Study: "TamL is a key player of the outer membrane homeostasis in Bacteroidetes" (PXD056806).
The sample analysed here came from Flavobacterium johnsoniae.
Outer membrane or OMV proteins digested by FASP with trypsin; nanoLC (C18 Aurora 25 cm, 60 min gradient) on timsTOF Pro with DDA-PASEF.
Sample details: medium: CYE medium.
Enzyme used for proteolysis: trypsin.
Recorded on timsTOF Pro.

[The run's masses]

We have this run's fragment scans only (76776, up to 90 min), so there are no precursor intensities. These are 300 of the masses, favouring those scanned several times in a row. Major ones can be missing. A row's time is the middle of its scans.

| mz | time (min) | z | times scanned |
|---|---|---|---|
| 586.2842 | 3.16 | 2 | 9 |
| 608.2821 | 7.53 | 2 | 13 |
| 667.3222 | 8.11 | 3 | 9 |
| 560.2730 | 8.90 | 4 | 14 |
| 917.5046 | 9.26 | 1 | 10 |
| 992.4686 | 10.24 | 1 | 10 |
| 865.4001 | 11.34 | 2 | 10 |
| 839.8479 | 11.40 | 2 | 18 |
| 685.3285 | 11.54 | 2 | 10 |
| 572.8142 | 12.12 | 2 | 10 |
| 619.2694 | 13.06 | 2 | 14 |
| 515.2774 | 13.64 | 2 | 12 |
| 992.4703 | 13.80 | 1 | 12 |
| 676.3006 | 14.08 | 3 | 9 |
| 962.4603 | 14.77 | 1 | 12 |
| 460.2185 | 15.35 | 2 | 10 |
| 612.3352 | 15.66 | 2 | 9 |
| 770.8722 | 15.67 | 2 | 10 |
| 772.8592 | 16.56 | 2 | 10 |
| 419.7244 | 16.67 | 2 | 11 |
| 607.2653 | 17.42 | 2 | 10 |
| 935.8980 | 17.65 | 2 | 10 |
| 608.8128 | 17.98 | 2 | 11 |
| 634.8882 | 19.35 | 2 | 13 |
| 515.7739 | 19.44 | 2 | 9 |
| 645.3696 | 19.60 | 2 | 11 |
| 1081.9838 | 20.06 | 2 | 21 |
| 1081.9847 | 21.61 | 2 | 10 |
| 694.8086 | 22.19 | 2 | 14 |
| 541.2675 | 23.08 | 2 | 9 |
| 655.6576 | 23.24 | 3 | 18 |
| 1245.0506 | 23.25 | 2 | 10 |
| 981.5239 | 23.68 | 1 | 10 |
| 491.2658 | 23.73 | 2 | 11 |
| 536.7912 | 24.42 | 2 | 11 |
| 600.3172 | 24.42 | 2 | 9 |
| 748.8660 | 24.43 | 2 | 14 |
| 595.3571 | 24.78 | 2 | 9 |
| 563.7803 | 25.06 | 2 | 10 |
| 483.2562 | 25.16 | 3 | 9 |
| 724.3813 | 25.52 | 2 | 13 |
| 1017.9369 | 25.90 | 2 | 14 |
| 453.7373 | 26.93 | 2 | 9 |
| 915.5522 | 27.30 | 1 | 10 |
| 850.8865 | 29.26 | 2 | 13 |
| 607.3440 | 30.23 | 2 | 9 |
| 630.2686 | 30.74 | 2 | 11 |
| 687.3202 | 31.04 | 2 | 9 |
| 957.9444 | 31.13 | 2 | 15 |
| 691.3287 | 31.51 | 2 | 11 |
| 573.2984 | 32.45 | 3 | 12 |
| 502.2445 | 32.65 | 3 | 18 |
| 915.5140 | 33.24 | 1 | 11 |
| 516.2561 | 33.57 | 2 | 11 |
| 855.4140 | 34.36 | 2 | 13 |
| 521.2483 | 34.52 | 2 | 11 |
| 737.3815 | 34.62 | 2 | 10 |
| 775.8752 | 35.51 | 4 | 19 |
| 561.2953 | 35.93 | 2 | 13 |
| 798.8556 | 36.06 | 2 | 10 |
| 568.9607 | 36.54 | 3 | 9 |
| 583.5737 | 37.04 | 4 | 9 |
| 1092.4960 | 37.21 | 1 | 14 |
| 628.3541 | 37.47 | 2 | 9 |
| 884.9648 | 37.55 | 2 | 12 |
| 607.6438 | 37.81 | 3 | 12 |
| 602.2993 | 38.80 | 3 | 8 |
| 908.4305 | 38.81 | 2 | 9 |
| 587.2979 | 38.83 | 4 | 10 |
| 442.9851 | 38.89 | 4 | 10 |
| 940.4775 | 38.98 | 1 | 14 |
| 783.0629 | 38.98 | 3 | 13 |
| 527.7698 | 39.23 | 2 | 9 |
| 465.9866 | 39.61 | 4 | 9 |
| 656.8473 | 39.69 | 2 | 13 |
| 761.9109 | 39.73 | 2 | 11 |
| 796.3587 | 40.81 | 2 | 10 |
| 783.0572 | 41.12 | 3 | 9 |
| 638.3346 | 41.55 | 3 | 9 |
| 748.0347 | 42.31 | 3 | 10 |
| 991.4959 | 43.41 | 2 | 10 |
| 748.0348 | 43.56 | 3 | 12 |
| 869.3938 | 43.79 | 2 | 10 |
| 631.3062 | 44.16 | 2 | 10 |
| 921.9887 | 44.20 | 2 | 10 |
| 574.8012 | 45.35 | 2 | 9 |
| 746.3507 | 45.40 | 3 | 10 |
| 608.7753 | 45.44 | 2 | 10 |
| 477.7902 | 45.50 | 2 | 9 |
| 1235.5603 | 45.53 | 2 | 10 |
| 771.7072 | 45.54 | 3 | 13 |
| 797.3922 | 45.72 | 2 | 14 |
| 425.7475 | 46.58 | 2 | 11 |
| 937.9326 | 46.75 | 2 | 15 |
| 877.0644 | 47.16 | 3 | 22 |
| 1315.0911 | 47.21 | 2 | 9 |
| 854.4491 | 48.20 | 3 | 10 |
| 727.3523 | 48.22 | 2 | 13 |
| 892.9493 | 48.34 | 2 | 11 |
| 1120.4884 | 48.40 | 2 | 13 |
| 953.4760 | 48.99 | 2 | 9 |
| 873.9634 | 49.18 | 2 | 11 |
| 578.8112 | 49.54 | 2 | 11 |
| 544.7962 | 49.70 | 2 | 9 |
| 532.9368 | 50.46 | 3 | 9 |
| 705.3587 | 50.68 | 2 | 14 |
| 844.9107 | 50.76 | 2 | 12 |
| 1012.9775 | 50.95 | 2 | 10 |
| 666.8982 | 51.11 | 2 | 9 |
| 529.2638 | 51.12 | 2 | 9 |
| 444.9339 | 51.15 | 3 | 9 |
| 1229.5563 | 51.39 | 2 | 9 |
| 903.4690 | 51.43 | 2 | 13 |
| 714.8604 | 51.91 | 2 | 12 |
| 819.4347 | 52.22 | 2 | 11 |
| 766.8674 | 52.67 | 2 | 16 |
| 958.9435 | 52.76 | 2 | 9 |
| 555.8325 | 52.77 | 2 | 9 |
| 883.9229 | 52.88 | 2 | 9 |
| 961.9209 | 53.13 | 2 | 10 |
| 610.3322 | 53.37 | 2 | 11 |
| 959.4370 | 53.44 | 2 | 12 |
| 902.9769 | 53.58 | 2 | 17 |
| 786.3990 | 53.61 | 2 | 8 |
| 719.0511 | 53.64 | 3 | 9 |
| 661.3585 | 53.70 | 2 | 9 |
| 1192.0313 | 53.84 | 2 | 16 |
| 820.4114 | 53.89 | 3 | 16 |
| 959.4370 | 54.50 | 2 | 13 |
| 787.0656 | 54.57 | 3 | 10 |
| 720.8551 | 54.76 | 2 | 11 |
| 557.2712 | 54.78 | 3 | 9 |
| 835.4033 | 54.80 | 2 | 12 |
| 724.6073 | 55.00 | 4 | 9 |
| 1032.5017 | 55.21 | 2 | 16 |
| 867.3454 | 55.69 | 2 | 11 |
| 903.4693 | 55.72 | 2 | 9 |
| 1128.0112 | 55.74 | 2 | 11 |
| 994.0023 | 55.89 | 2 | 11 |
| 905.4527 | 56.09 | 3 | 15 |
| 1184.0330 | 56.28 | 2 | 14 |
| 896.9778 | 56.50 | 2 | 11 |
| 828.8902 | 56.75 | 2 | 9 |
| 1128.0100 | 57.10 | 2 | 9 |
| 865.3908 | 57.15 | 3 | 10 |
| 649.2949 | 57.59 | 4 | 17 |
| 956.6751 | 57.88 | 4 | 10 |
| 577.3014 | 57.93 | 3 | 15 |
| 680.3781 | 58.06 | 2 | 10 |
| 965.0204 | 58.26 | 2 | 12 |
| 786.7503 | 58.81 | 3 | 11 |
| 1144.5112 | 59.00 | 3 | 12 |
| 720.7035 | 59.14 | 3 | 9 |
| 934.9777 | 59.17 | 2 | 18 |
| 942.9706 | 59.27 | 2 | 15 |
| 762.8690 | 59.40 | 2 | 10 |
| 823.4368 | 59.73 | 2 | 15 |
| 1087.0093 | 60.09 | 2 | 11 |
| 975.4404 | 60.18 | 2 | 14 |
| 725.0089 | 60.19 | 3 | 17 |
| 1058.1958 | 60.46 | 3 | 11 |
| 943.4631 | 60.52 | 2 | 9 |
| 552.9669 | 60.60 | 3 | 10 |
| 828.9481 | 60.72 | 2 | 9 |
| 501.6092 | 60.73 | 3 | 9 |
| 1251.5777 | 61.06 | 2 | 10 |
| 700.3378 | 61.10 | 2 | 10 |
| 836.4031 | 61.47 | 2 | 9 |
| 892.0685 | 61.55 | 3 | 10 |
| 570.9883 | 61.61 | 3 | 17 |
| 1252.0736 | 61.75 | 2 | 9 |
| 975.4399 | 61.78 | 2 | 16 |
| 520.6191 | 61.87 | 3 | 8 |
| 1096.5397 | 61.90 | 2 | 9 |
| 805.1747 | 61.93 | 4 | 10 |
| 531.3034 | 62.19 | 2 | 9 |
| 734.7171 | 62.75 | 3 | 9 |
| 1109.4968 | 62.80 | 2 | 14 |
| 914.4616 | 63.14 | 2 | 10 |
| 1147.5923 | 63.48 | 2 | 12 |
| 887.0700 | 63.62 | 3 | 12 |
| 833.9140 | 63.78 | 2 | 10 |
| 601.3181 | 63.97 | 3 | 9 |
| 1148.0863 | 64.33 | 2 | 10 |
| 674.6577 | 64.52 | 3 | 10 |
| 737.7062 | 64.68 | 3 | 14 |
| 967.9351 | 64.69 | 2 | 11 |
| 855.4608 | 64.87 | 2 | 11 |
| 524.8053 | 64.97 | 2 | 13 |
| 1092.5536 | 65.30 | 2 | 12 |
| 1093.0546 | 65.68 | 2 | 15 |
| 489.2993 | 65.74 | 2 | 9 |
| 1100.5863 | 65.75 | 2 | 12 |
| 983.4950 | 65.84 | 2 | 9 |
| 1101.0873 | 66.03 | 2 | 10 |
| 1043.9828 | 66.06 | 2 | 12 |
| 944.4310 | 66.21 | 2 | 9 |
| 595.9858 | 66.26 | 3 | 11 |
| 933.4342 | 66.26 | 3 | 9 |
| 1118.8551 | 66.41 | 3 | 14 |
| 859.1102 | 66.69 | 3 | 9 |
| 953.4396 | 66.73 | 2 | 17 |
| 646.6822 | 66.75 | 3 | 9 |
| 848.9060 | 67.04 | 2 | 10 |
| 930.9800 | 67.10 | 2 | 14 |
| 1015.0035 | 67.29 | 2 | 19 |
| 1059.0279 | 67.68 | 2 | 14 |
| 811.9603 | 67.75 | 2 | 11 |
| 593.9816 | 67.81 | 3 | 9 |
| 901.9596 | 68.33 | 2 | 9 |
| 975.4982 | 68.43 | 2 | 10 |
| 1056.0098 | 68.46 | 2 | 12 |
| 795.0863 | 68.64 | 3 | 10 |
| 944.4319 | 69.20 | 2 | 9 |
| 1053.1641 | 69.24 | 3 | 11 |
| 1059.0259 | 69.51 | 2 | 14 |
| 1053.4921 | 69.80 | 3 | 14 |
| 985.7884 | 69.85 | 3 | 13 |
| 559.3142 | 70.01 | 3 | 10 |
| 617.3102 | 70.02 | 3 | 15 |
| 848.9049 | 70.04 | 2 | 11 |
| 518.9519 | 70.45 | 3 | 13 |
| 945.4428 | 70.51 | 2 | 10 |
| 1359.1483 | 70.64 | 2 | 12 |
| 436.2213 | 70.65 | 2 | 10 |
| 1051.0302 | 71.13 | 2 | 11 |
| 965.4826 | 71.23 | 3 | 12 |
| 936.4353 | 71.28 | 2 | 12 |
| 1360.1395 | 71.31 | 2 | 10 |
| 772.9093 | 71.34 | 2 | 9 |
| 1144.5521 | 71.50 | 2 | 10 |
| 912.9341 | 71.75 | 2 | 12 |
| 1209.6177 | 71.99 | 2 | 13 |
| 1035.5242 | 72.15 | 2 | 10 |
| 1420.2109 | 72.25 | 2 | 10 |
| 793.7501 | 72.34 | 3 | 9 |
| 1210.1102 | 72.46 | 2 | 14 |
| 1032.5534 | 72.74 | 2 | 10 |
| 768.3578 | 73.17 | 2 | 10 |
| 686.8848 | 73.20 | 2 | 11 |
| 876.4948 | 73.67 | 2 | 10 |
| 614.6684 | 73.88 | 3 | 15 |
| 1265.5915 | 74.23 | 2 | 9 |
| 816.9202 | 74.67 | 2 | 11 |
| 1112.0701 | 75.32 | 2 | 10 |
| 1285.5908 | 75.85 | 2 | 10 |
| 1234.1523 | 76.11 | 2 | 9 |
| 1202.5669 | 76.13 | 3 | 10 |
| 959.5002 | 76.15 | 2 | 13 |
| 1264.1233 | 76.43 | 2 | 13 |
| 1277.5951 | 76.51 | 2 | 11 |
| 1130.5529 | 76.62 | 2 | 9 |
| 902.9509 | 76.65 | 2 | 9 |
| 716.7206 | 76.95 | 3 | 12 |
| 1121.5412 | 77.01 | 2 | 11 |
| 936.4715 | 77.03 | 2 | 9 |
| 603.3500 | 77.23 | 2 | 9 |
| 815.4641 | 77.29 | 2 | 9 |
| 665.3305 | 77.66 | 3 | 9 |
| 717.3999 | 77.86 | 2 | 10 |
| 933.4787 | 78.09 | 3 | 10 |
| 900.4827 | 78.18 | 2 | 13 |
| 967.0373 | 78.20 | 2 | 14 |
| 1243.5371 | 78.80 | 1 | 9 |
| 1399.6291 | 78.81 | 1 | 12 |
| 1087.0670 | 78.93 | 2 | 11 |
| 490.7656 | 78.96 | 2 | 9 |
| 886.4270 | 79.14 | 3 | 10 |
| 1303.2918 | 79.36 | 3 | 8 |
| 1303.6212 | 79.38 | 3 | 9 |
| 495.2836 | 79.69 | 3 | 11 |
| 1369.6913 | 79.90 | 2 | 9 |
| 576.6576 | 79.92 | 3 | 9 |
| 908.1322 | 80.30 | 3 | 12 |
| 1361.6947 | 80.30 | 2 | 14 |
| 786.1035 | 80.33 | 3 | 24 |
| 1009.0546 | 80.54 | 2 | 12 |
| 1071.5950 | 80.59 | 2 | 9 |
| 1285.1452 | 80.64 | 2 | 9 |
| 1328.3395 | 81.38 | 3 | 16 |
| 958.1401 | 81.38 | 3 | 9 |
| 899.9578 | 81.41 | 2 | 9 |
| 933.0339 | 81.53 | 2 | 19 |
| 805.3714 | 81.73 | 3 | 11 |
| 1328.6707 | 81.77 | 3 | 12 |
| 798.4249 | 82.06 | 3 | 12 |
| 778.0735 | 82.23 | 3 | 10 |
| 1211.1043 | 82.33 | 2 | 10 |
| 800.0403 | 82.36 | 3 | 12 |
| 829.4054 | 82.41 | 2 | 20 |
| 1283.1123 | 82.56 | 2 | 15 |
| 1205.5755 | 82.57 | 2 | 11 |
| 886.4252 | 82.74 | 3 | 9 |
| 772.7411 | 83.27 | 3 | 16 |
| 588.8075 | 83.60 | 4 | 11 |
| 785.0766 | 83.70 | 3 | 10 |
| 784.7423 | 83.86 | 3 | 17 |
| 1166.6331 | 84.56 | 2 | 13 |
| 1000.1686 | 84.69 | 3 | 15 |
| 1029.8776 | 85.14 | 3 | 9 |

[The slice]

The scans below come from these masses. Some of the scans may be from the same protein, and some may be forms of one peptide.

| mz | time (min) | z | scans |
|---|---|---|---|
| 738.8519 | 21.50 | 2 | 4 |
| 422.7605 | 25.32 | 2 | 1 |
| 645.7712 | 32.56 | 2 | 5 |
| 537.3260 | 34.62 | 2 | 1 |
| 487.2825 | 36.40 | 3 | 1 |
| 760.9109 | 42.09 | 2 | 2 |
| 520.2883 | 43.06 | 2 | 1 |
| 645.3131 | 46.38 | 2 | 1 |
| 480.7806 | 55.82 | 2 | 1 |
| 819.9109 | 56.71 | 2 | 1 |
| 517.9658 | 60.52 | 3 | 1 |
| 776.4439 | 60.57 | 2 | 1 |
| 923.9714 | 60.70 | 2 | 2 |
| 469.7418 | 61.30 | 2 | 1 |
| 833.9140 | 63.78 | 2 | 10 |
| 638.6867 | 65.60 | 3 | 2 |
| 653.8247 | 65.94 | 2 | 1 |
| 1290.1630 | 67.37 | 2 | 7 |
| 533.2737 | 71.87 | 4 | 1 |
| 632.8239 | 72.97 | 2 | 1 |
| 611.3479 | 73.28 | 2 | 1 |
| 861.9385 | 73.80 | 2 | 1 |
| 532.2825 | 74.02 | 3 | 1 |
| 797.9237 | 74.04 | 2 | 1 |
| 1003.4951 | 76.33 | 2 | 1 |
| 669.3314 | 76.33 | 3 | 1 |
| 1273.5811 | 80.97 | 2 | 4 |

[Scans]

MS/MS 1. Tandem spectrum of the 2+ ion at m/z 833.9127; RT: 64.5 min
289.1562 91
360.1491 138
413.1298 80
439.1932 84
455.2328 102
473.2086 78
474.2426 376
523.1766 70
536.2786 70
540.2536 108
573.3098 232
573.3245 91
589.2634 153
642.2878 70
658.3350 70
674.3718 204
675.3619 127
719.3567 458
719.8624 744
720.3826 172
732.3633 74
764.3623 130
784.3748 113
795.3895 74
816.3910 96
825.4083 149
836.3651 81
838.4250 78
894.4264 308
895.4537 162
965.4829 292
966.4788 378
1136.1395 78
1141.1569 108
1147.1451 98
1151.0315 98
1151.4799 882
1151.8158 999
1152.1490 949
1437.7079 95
Assigned peaks: y2 +NR at 289.1562, y5 +VGQ at 573.3098, y8 +GYT at 894.4264, y9 +A at 965.4829, y13 at 1437.7079, y13^2 at 719.3567, b4 at 474.2426, b5 +D at 589.2634, precursor-17^2 at 825.4083, y13^2 13C at 719.8624
Peptide matches:
* TQPFDLAGYTVGQNR (99%)

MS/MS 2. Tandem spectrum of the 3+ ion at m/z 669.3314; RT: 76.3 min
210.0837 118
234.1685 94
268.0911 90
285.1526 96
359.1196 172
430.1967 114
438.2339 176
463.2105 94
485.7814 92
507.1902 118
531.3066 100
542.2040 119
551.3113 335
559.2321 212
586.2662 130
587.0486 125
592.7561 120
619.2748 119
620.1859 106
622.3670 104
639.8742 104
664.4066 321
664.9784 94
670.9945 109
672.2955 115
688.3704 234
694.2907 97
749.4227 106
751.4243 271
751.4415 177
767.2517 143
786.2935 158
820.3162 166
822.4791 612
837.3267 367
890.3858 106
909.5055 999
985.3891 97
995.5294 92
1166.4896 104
Assigned peaks: y3 +YQK at 438.2339, y4 +I at 551.3113, y5 +L at 664.4066, y6 +S at 751.4415, y7 +A at 822.4791, y8 +S at 909.5055, b4 at 430.1967, b5 +E at 559.2321, b7 +YD at 837.3267, b5-17 at 542.2040, b10-18 at 1166.4896, DNE internal at 359.1196
Peptide matches:
* TVDNEYDFLSASLIYQK (99%)

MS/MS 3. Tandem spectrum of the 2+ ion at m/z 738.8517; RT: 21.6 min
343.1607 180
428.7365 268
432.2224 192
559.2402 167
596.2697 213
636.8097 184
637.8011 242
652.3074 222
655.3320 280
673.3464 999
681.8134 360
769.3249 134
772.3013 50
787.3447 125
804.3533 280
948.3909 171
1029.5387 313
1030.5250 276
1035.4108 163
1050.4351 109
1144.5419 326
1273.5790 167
Assigned peaks: y6 at 673.3464, y9 +ENL at 1029.5387, y11^2 +NE at 636.8097, b7 at 804.3533, b10 +PKD at 1144.5419, y6-18 at 655.3320
Peptide matches:
* GFNEENLPKDGEK (90%)

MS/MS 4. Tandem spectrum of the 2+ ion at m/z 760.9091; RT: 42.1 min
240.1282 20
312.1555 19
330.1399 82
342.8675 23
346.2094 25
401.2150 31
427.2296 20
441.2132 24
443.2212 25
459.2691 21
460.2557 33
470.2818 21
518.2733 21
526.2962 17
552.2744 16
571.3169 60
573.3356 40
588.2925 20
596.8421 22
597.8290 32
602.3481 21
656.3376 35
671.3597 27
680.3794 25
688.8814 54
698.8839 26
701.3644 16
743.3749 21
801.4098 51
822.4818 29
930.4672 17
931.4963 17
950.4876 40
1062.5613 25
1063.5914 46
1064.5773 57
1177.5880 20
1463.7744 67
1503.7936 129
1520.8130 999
Assigned peaks: y3 +QAK at 346.2094, y4 +N at 460.2557, y5 +I at 573.3356, y8 +ETF at 950.4876, y9 +L at 1063.5914, y12^2 +GQK at 688.8814, y13 +S at 1463.7744, b4 at 330.1399, b6 +KL at 571.3169, b8 +ET at 801.4098, b8^2 at 401.2150, y4-17 at 443.2212, y12-17^2 at 680.3794, b5-17 at 441.2132, b9-18 at 930.4672, precursor at 1520.8130, INQA internal at 427.2296
Peptide matches:
* GSGQKLETFINQAK (99%)

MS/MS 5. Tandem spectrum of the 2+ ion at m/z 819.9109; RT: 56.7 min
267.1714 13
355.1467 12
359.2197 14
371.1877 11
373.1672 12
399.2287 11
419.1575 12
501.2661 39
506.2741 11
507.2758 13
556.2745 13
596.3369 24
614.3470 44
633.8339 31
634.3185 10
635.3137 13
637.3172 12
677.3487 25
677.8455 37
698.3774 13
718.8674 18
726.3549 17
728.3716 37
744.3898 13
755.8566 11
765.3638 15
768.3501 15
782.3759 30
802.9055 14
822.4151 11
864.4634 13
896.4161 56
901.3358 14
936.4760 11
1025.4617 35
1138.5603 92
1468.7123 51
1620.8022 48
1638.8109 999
Assigned peaks: y4 at 506.2741, y5 +E at 635.3137, y6 +F at 782.3759, y7 +N at 896.4161, y8 +E at 1025.4617, y9 +L at 1138.5603, y10^2 +K at 633.8339, y11^2 +S at 677.3487, y12 +D at 1468.7123, b4 at 373.1672, b5 +K at 501.2661, b6 +L at 614.3470, y6-17 at 765.3638, b6-18 at 596.3369, b7-17 at 726.3549, precursor at 1638.8109, y11^2 13C at 677.8455
Peptide matches:
* LGDSKLENFEFSPR (99%)

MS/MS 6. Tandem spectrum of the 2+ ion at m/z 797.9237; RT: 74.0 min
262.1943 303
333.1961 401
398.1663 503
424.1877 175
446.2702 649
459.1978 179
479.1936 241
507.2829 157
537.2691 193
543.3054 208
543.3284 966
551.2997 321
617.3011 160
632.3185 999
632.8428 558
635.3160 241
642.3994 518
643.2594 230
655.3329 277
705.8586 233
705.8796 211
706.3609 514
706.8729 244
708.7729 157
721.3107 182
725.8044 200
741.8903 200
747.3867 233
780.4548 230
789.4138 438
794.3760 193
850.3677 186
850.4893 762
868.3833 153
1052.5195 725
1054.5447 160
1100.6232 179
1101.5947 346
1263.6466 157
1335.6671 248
Assigned peaks: y3 +WIK at 446.2702, y4 +P at 543.3284, y5 +V at 642.3994, y7 +AH at 850.4893, y8^2 +Y at 507.2829, y10 +YS at 1263.6466, y10^2 at 632.3185, y11^2 +F at 705.8586, b9 at 1052.5195, b11 +PW at 1335.6671, precursor-17^2 at 789.4138, SYAH internal at 459.1978
Peptide matches:
* LAFYSYAHVPWIK (99%)

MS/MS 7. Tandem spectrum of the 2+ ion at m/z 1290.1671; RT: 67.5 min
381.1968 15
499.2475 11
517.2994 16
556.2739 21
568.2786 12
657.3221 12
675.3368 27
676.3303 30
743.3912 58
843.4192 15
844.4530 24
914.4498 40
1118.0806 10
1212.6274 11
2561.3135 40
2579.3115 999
Assigned peaks: y5 at 517.2994, y7 +PE at 743.3912, y8 +T at 844.4530, y23^2 at 1118.0806, b8 at 675.3368, b10 +PA at 843.4192, b11 +A at 914.4498, b7-18 at 556.2739, b8-18 at 657.3221, precursor at 2579.3115
Peptide matches:
* SASVASATPAAPANPTVELTPELAEGK (90%)

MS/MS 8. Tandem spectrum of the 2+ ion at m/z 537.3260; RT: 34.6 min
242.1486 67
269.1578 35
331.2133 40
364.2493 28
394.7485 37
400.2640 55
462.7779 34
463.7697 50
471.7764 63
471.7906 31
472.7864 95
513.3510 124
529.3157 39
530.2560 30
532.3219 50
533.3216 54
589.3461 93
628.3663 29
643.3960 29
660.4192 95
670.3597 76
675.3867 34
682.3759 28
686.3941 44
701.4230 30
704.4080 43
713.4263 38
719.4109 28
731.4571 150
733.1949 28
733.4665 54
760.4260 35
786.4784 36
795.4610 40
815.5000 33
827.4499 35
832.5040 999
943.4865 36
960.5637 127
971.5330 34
Assigned peaks: y3 +RPK at 400.2640, y4 +L at 513.3510, y5 +F at 660.4192, y6 +A at 731.4571, y7 +T at 832.5040, y8 +Q at 960.5637, b2 +LQ at 242.1486, y5-17 at 643.3960, y8-18^2 at 471.7764
Peptide matches:
* LQTAFLRPK (99%)

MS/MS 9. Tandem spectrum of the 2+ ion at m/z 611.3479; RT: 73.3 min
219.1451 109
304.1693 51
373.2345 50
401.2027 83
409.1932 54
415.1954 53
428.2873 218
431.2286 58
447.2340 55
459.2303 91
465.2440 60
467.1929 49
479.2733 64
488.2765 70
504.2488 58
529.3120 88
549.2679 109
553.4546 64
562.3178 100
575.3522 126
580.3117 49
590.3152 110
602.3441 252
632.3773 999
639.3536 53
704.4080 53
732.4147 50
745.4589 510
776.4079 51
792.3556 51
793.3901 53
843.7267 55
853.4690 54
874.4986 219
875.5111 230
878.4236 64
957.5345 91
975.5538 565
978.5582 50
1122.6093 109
Assigned peaks: y4 at 575.3522, y5 +G at 632.3773, y6 +I at 745.4589, y6^2 at 373.2345, y7 +E at 874.4986, b5 at 590.3152, b4-18 at 459.2303, precursor-18^2 at 602.3441
Peptide matches:
* LFSEIGMRIR (85%)

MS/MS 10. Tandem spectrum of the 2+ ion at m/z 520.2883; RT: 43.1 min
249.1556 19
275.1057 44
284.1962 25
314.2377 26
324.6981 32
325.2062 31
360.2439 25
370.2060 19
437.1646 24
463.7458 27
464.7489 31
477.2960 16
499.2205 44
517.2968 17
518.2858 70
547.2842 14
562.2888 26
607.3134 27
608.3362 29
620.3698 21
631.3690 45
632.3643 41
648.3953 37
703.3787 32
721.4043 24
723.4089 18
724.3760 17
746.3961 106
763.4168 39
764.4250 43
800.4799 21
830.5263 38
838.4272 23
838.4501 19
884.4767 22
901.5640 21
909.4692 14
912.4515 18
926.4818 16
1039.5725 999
Assigned peaks: y5 at 648.3953, y5^2 at 324.6981, y6 +D at 763.4168, y7 +Y at 926.4818, y7^2 at 463.7458, b5 at 562.2888, y4-18 at 517.2968, y4-17 at 518.2858, y5-17 at 631.3690, y6-17 at 746.3961, y7-17 at 909.4692, a2 at 249.1556, precursor at 1039.5725
Peptide matches:
* LYDLGFRR (98%)

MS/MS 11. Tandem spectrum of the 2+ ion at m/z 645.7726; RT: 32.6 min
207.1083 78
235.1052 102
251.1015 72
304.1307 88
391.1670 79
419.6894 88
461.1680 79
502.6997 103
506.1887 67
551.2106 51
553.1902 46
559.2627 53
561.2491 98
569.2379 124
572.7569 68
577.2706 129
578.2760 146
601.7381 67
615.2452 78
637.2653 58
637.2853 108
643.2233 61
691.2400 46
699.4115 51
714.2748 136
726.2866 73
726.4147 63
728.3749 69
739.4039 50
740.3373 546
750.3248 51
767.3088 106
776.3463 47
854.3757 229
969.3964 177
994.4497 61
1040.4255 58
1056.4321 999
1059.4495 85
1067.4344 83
Assigned peaks: y4 at 577.2706, y5 +Y at 740.3373, y6 +N at 854.3757, y7 +D at 969.3964, y8 +S at 1056.4321, b2 +AY at 235.1052, b5 +SDN at 551.2106, b6 +Y at 714.2748, y4-18 at 559.2627, y9-17^2 at 601.7381, b3-18 at 304.1307, precursor-17^2 at 637.2653, YS internal at 251.1015
Peptide matches:
* AYSDNYWESR (99%)

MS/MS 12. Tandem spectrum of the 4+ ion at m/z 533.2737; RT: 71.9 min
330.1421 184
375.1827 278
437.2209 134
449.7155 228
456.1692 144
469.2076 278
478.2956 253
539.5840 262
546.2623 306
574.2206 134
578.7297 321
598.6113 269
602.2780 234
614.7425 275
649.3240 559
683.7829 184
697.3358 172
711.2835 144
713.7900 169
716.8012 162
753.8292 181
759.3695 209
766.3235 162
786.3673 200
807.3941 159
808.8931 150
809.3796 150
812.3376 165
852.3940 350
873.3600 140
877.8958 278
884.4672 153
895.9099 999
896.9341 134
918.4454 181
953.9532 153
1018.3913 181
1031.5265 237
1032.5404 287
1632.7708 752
Assigned peaks: y4 at 478.2956, y8 at 918.4454, y9 +I at 1031.5265, y11^2 +HE at 649.3240, y13^2 +GY at 759.3695, y14 +N[Deamidated] at 1632.7708, y15^2 +A at 852.3940, y16^2 +S at 895.9099
Peptide matches:
* LLLSAN[Deamidated]GYHEIGMDHFALK (85%)

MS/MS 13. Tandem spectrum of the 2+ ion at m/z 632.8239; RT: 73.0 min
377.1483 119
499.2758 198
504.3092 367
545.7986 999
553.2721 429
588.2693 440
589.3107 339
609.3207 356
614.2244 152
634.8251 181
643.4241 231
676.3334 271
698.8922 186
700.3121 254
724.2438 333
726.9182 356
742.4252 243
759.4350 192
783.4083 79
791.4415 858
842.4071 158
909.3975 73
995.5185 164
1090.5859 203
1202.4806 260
Assigned peaks: y4 at 504.3092, y6 +WT at 791.4415, y9 +PAM at 1090.5859, y9^2 at 545.7986, y10^2 +S at 589.3107
Peptide matches:
* SSPAMWTPIFK (90%)

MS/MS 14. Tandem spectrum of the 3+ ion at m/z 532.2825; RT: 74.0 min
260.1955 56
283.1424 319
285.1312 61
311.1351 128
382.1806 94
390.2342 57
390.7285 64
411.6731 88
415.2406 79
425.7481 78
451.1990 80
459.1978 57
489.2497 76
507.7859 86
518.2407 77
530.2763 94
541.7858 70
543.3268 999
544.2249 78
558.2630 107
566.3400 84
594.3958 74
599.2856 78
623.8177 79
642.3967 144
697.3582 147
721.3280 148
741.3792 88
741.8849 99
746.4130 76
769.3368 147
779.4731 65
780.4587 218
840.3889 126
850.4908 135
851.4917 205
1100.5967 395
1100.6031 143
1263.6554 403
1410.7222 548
Same neutral mass as scan 6, at another charge and at about the same time. The peaks in common include scan 6's y4, y5, y7 and y10.
Assigned peaks: y2 +IK at 260.1955, y4 +PW at 543.3268, y5 +V at 642.3967, y6^2 +H at 390.2342, y7 +A at 850.4908, y7^2 at 425.7481, y9 +SY at 1100.5967, y10 +Y at 1263.6554, y11 +F at 1410.7222, y12^2 +A at 741.3792, y9-18^2 at 541.7858, y10-17^2 at 623.8177, y11-17^2 at 697.3582, SYAH internal at 459.1978, y12^2 13C at 741.8849
Peptide matches:
* LAFYSYAHVPWIK (99%)

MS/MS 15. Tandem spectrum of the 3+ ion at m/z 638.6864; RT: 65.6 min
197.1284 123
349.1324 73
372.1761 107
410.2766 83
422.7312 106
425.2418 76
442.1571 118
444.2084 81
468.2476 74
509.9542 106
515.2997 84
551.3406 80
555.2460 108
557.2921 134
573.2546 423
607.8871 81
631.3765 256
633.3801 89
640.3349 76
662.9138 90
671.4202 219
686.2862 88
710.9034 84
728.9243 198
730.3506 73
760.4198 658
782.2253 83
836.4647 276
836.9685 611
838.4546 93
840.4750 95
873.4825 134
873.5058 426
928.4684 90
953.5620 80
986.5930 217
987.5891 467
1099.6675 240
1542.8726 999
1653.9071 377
Assigned peaks: y5 at 631.3765, y6 +E at 760.4198, y7 +I at 873.5058, y8 +L at 986.5930, y9 +I at 1099.6675, y13 at 1542.8726, y14^2 +E at 836.4647, b3 +EIE at 372.1761, b8 at 928.4684, y14-18 at 1653.9071, SDQL internal at 444.2084
Peptide matches:
* EIESDQLILIEENKIK (90%)

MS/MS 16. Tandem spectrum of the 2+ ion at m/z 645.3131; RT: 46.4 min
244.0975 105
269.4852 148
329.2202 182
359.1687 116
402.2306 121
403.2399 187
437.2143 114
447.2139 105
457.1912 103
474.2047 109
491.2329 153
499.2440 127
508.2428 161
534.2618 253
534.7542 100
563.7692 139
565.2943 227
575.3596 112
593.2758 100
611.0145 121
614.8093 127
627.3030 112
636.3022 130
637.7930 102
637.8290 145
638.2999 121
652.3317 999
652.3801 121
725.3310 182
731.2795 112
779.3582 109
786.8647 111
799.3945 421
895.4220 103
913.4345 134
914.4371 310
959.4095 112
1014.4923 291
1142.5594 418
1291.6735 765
Assigned peaks: y4 at 402.2306, y5 +Y at 565.2943, y6 +S at 652.3317, y7 +F at 799.3945, y8 +N at 913.4345, y9 +T at 1014.4923, y11 +GA at 1142.5594, b5 at 491.2329, b6 +F at 638.2999, b7 +S at 725.3310, y8-18 at 895.4220, y9-17^2 at 499.2440, y10-18^2 at 534.2618, y10-17^2 at 534.7542, b4-18 at 359.1687, b5-17 at 474.2047, precursor-18^2 at 636.3022
Peptide matches:
* FGATNFSYSPAK (99%)

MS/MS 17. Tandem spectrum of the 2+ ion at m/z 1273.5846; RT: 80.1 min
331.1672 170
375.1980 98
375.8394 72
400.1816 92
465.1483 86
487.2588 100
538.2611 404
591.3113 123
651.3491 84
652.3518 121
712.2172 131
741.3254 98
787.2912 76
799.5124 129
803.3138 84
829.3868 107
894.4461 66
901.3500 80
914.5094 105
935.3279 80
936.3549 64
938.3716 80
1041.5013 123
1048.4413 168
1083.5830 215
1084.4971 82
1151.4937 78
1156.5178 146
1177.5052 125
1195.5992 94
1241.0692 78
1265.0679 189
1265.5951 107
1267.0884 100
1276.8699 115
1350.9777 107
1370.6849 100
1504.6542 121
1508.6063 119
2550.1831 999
Assigned peaks: none made
Peptide matches: not identified
Some peaks fit a peptide that may have been co-isolated: LGDNADM[Oxidation]AMIELVDFNELYNGGK/2 at m/z 1273.08, with y4 at 375.1980, b4 at 400.1816, y5 at 538.2611, y6 at 651.3491, y9 at 1041.5013, b10 at 1048.4413

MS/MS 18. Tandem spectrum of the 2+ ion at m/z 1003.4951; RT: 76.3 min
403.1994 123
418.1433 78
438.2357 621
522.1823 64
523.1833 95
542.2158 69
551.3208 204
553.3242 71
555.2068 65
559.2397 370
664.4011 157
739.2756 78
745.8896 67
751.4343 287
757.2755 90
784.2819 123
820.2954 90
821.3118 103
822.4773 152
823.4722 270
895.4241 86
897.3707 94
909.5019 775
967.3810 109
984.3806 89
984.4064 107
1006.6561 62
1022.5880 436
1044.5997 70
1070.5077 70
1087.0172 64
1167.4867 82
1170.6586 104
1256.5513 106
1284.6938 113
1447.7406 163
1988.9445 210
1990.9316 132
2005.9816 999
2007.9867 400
The same neutral mass as scan 2, at another charge and at about the same time. Recurring here: scan 2's b5, y3, y4, y5, y6, y7 and y8.
Assigned peaks: y3 +YQK at 438.2357, y4 +I at 551.3208, y5 +L at 664.4011, y6 +S at 751.4343, y7 +A at 822.4773, y8 +S at 909.5019, y9 +L at 1022.5880, y11 +DF at 1284.6938, y12 +Y at 1447.7406, b5 at 559.2397, b8 +YDF at 984.4064, b5-17 at 542.2158, b7-17 at 820.2954, b8-17 at 967.3810, b10-17 at 1167.4867, precursor at 2005.9816, DNEY internal at 522.1823, EYDF internal at 555.2068
Peptide matches:
* TVDNEYDFLSASLIYQK (99%)

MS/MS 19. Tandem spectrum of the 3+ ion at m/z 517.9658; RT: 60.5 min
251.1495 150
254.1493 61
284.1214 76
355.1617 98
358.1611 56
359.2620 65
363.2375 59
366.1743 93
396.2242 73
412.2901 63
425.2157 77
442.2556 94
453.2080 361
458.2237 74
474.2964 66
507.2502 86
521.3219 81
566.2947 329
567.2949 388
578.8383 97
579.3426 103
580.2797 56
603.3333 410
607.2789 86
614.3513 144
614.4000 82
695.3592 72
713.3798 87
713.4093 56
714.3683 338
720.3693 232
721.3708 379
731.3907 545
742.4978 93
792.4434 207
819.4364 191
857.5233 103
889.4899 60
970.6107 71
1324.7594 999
Assigned peaks: y5 at 614.4000, y6 +K at 742.4978, y7 +D at 857.5233, y8 +I at 970.6107, y9^2 +A at 521.3219, y10^2 +D at 578.8383, y11^2 +A at 614.3513, y12 +P at 1324.7594, y12^3 at 442.2556, b4 at 396.2242, b7 +DAI at 695.3592, y6-17^2 at 363.2375, PADA internal at 355.1617, y10^2 13C at 579.3426
Peptide matches:
* NIPADAIDKVQVLR (99%)
Likely co-fragmented peptide: SDIHLPGVQEDLVK/3 at m/z 517.28, with b4 at 453.2080, y4 at 474.2964, b5 at 566.2947, y5 at 603.3333, b7 at 720.3693, y6 at 731.3907, b8 at 819.4364

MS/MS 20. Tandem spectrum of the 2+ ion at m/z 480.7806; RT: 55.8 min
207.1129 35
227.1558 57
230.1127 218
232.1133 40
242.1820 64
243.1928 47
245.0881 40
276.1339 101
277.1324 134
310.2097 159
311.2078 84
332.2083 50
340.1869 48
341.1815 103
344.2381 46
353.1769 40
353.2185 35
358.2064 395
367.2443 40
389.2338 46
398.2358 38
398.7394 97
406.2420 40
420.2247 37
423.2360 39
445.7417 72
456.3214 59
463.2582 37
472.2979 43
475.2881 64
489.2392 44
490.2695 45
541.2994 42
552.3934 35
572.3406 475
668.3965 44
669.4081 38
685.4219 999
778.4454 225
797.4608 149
Assigned peaks: y2 +PN at 230.1127, y3 +K at 358.2064, y5 +TL at 572.3406, y6 +L at 685.4219, b2 +FQ at 276.1339, b4 +LT at 490.2695, y3-17 at 341.1815, y6-17 at 668.3965, y7-18^2 at 398.2358, b7-17^2 at 406.2420
Peptide matches:
* FQLTLKPN (98%)

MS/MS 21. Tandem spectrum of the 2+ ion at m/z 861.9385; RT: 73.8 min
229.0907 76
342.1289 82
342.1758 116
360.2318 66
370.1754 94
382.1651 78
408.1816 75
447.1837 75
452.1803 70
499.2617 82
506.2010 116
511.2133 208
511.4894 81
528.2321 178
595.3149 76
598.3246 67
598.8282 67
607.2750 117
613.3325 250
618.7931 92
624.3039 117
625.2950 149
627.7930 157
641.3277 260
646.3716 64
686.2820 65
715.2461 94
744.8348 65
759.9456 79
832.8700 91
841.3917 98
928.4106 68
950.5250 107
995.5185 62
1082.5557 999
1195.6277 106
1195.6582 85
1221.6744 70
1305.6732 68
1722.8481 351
Assigned peaks: y9 at 1082.5557, y10 +L at 1195.6277, y10^2 at 598.3246, b2 +NN at 229.0907, b3 +I at 342.1758, b5 +GE at 528.2321, b6 +L at 641.3277, b4-17 at 382.1651, b5-17 at 511.2133, b6-17 at 624.3039, a6 at 613.3325, y10^2 13C at 598.8282
Peptide matches:
* NNIGELPLTAQDYFK (70%)

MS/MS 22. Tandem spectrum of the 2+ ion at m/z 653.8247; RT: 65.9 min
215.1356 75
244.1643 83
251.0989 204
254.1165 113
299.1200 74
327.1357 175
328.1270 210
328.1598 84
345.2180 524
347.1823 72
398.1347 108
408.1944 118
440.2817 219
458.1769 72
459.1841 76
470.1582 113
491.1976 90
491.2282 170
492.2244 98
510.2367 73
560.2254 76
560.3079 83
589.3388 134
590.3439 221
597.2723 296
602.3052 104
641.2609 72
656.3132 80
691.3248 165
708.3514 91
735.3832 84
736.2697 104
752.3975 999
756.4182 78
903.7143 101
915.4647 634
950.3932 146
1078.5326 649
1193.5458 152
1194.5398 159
Assigned peaks: y2 +PK at 244.1643, y3 +T at 345.2180, y5 +MI at 589.3388, y6 +Y at 752.3975, y7 +Y at 915.4647, y8 +Y at 1078.5326, y9 +D at 1193.5458, y9^2 at 597.2723, y4-18 at 440.2817, y6-17 at 735.3832, YY internal at 327.1357, YMI internal at 408.1944, YYM internal at 458.1769, y9 13C at 1194.5398
Peptide matches:
* LDYYYMITPK (99%)

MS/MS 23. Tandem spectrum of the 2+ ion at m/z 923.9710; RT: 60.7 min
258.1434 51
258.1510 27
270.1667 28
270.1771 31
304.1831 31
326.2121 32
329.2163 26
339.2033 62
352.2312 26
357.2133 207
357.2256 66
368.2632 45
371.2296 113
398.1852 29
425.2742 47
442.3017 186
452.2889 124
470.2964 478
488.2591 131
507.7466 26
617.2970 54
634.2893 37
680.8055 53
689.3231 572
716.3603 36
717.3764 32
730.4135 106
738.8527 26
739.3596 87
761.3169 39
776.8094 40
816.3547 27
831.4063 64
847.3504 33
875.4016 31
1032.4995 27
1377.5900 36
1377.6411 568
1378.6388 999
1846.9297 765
Assigned peaks: none made
Peptide matches: not identified

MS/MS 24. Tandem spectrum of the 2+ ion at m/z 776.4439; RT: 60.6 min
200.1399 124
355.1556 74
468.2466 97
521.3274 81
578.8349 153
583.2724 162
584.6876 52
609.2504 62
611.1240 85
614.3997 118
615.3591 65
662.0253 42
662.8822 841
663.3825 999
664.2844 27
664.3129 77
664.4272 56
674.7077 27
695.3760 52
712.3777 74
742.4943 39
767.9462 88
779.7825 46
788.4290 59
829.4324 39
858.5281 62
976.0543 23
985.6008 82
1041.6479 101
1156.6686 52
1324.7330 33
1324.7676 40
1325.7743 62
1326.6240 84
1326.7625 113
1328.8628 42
The same neutral mass as scan 19, at another charge and at about the same time. Shared peaks include scan 19's b7, y5, y6, y9^2, y10^2 and y12.
Assigned peaks: y5 at 614.3997, y6 +K at 742.4943, y9 +AID at 1041.6479, y9^2 at 521.3274, y10 +D at 1156.6686, y10^2 at 578.8349, y12 +PA at 1324.7676, y12^2 at 662.8822, b7 at 695.3760, a2 at 200.1399, precursor-17^2 at 767.9462, PADAI internal at 468.2466, PADAID internal at 583.2724, y12^2 13C at 663.3825, y12 13C at 1325.7743
Peptide matches:
* NIPADAIDKVQVLR (90%)

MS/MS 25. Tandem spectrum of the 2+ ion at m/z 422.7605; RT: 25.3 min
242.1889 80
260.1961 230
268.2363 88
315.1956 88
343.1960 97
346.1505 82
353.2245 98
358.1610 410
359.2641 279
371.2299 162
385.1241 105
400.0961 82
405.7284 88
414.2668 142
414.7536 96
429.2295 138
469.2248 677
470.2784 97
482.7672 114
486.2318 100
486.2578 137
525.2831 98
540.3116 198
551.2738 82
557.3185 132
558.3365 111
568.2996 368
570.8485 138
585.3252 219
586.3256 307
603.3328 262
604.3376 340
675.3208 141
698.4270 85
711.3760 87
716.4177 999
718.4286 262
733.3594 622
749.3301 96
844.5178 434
Assigned peaks: y2 +LK at 260.1961, y3 +V at 359.2641, y5 +ED at 603.3328, y6 +L at 716.4177, b2 +KL at 242.1889, b3 +E at 371.2299, b4 +D at 486.2578, b5 +V at 585.3252, b3-18 at 353.2245, b4-17 at 469.2248, b5-17 at 568.2996, precursor at 844.5178, LED internal at 358.1610
Peptide matches:
* KLEDVLK (50%)

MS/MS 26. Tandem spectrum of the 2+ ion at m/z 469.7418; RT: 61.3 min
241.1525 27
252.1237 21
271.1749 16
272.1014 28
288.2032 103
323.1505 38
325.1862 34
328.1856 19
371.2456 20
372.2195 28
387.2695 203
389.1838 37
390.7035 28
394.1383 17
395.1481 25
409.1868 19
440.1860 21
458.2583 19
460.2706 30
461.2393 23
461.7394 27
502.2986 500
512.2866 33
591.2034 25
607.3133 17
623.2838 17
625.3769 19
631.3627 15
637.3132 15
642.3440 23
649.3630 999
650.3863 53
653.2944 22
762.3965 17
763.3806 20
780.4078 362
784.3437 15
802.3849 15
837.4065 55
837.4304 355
Assigned peaks: y2 +IR at 288.2032, y3 +V at 387.2695, y4 +D at 502.2986, y5 +F at 649.3630, y5^2 at 325.1862, y6 +M at 780.4078, y6^2 at 390.7035, y7 +G at 837.4304, y2-17 at 271.1749, y5-18 at 631.3627, y6-18 at 762.3965, y6-17 at 763.3806, b3-18 at 272.1014, DVI internal at 328.1856
Peptide matches:
* TGMFDVIR (99%)

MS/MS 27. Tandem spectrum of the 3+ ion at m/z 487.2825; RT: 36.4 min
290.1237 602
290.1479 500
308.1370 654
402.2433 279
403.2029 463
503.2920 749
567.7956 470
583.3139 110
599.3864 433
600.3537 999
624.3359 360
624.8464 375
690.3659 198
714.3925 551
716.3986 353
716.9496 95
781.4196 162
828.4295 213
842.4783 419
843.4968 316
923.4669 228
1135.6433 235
Assigned peaks: y4 at 402.2433, y5 +T at 503.2920, y7 +NP at 714.3925, y8 +K at 842.4783, y10^2 +YE at 567.7956, y11^2 +I at 624.3359, y6-17 at 583.3139
Peptide matches:
* VIIYEKNPTIGGR (99%)

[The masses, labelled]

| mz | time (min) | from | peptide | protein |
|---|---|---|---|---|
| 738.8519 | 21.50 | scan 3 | GFNEENLPKDGEK | Coproporphyrinogen-III oxidase (A5FGU6) |
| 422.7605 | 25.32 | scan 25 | KLEDVLK (only a guess) | Hypothetical lipoprotein (A5FJV5), if the peptide is right |
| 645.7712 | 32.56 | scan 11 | AYSDNYWESR | Phytoene dehydrogenase-related protein (A5FNX2) |
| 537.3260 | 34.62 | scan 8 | LQTAFLRPK | Phytoene dehydrogenase-related protein (A5FNX2) |
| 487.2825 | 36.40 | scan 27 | VIIYEKNPTIGGR | Phytoene dehydrogenase-related protein (A5FNX2) |
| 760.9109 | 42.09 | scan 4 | GSGQKLETFINQAK | Phytoene dehydrogenase-related protein (A5FNX2) |
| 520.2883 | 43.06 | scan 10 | LYDLGFRR | Coproporphyrinogen-III oxidase (A5FGU6) |
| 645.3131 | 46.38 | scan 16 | FGATNFSYSPAK | Hypothetical lipoprotein (A5FJV5) |
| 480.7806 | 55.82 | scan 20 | FQLTLKPN | Hypothetical lipoprotein (A5FJV5) |
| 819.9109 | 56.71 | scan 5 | LGDSKLENFEFSPR | Outer membrane protein beta-barrel domain-containing protein (A5FMW9) |
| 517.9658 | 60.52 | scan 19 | NIPADAIDKVQVLR | Hypothetical lipoprotein (A5FJV5) |
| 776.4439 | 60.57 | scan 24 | NIPADAIDKVQVLR | Hypothetical lipoprotein (A5FJV5) |
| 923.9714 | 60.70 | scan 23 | unlabelled | - |
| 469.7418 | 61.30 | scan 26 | TGMFDVIR | Phytoene dehydrogenase-related protein (A5FNX2) |
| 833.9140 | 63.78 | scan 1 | TQPFDLAGYTVGQNR | Hypothetical lipoprotein (A5FJV5) |
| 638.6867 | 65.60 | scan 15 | EIESDQLILIEENKIK | Coproporphyrinogen-III oxidase (A5FGU6) |
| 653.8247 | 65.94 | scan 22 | LDYYYMITPK | Hypothetical lipoprotein (A5FJV5) |
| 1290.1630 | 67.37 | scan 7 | SASVASATPAAPANPTVELTPELAEGK | Hypothetical lipoprotein (A5FHU7) |
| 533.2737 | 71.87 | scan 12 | LLLSAN[Deamidated]GYHEIGMDHFALK | Coproporphyrinogen-III oxidase (A5FGU6) |
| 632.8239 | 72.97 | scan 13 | SSPAMWTPIFK | Prephenate dehydrogenase (A0A1J7BY93) |
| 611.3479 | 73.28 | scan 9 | LFSEIGMRIR | Prephenate dehydrogenase (A0A1J7BY93) |
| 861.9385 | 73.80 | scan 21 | NNIGELPLTAQDYFK (uncertain) | Hypothetical lipoprotein (A5FJV5), if the peptide is right |
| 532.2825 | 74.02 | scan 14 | LAFYSYAHVPWIK | Coproporphyrinogen-III oxidase (A5FGU6) |
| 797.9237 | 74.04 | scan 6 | LAFYSYAHVPWIK | Coproporphyrinogen-III oxidase (A5FGU6) |
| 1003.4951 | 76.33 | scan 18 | TVDNEYDFLSASLIYQK | Hypothetical lipoprotein (A5FJV5) |
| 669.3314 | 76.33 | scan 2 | TVDNEYDFLSASLIYQK | Hypothetical lipoprotein (A5FJV5) |
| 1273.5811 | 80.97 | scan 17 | unlabelled | - |

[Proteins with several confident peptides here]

- Scans 1, 2, 16, 18, 19, 20, 22 and 24: 6 peptides of Hypothetical lipoprotein (Fjoh_1485, A5FJV5). These scans cover residues 62-69, 187-200, 325-336, 477-491, 509-518 and 829-845 of its 895 residues. Scans 21 and 25 may belong here too.
- Scans 3, 6, 10, 12, 14 and 15: 5 peptides of Coproporphyrinogen-III oxidase (Fjoh_2542, A5FGU6). These scans cover residues 159-166, 237-249, 255-267, 276-294 and 405-420 of its 454 residues.
- Scans 4, 8, 11, 26 and 27: 5 peptides of Phytoene dehydrogenase-related protein (Fjoh_0057, A5FNX2). These scans cover residues 28-40, 117-130, 219-226, 289-298 and 438-446 of its 488 residues.
- Scans 9 and 13: 2 peptides of Prephenate dehydrogenase (BKM63_03930, A0A1J7BY93). These scans cover residues 157-166 and 222-232 of its 285 residues.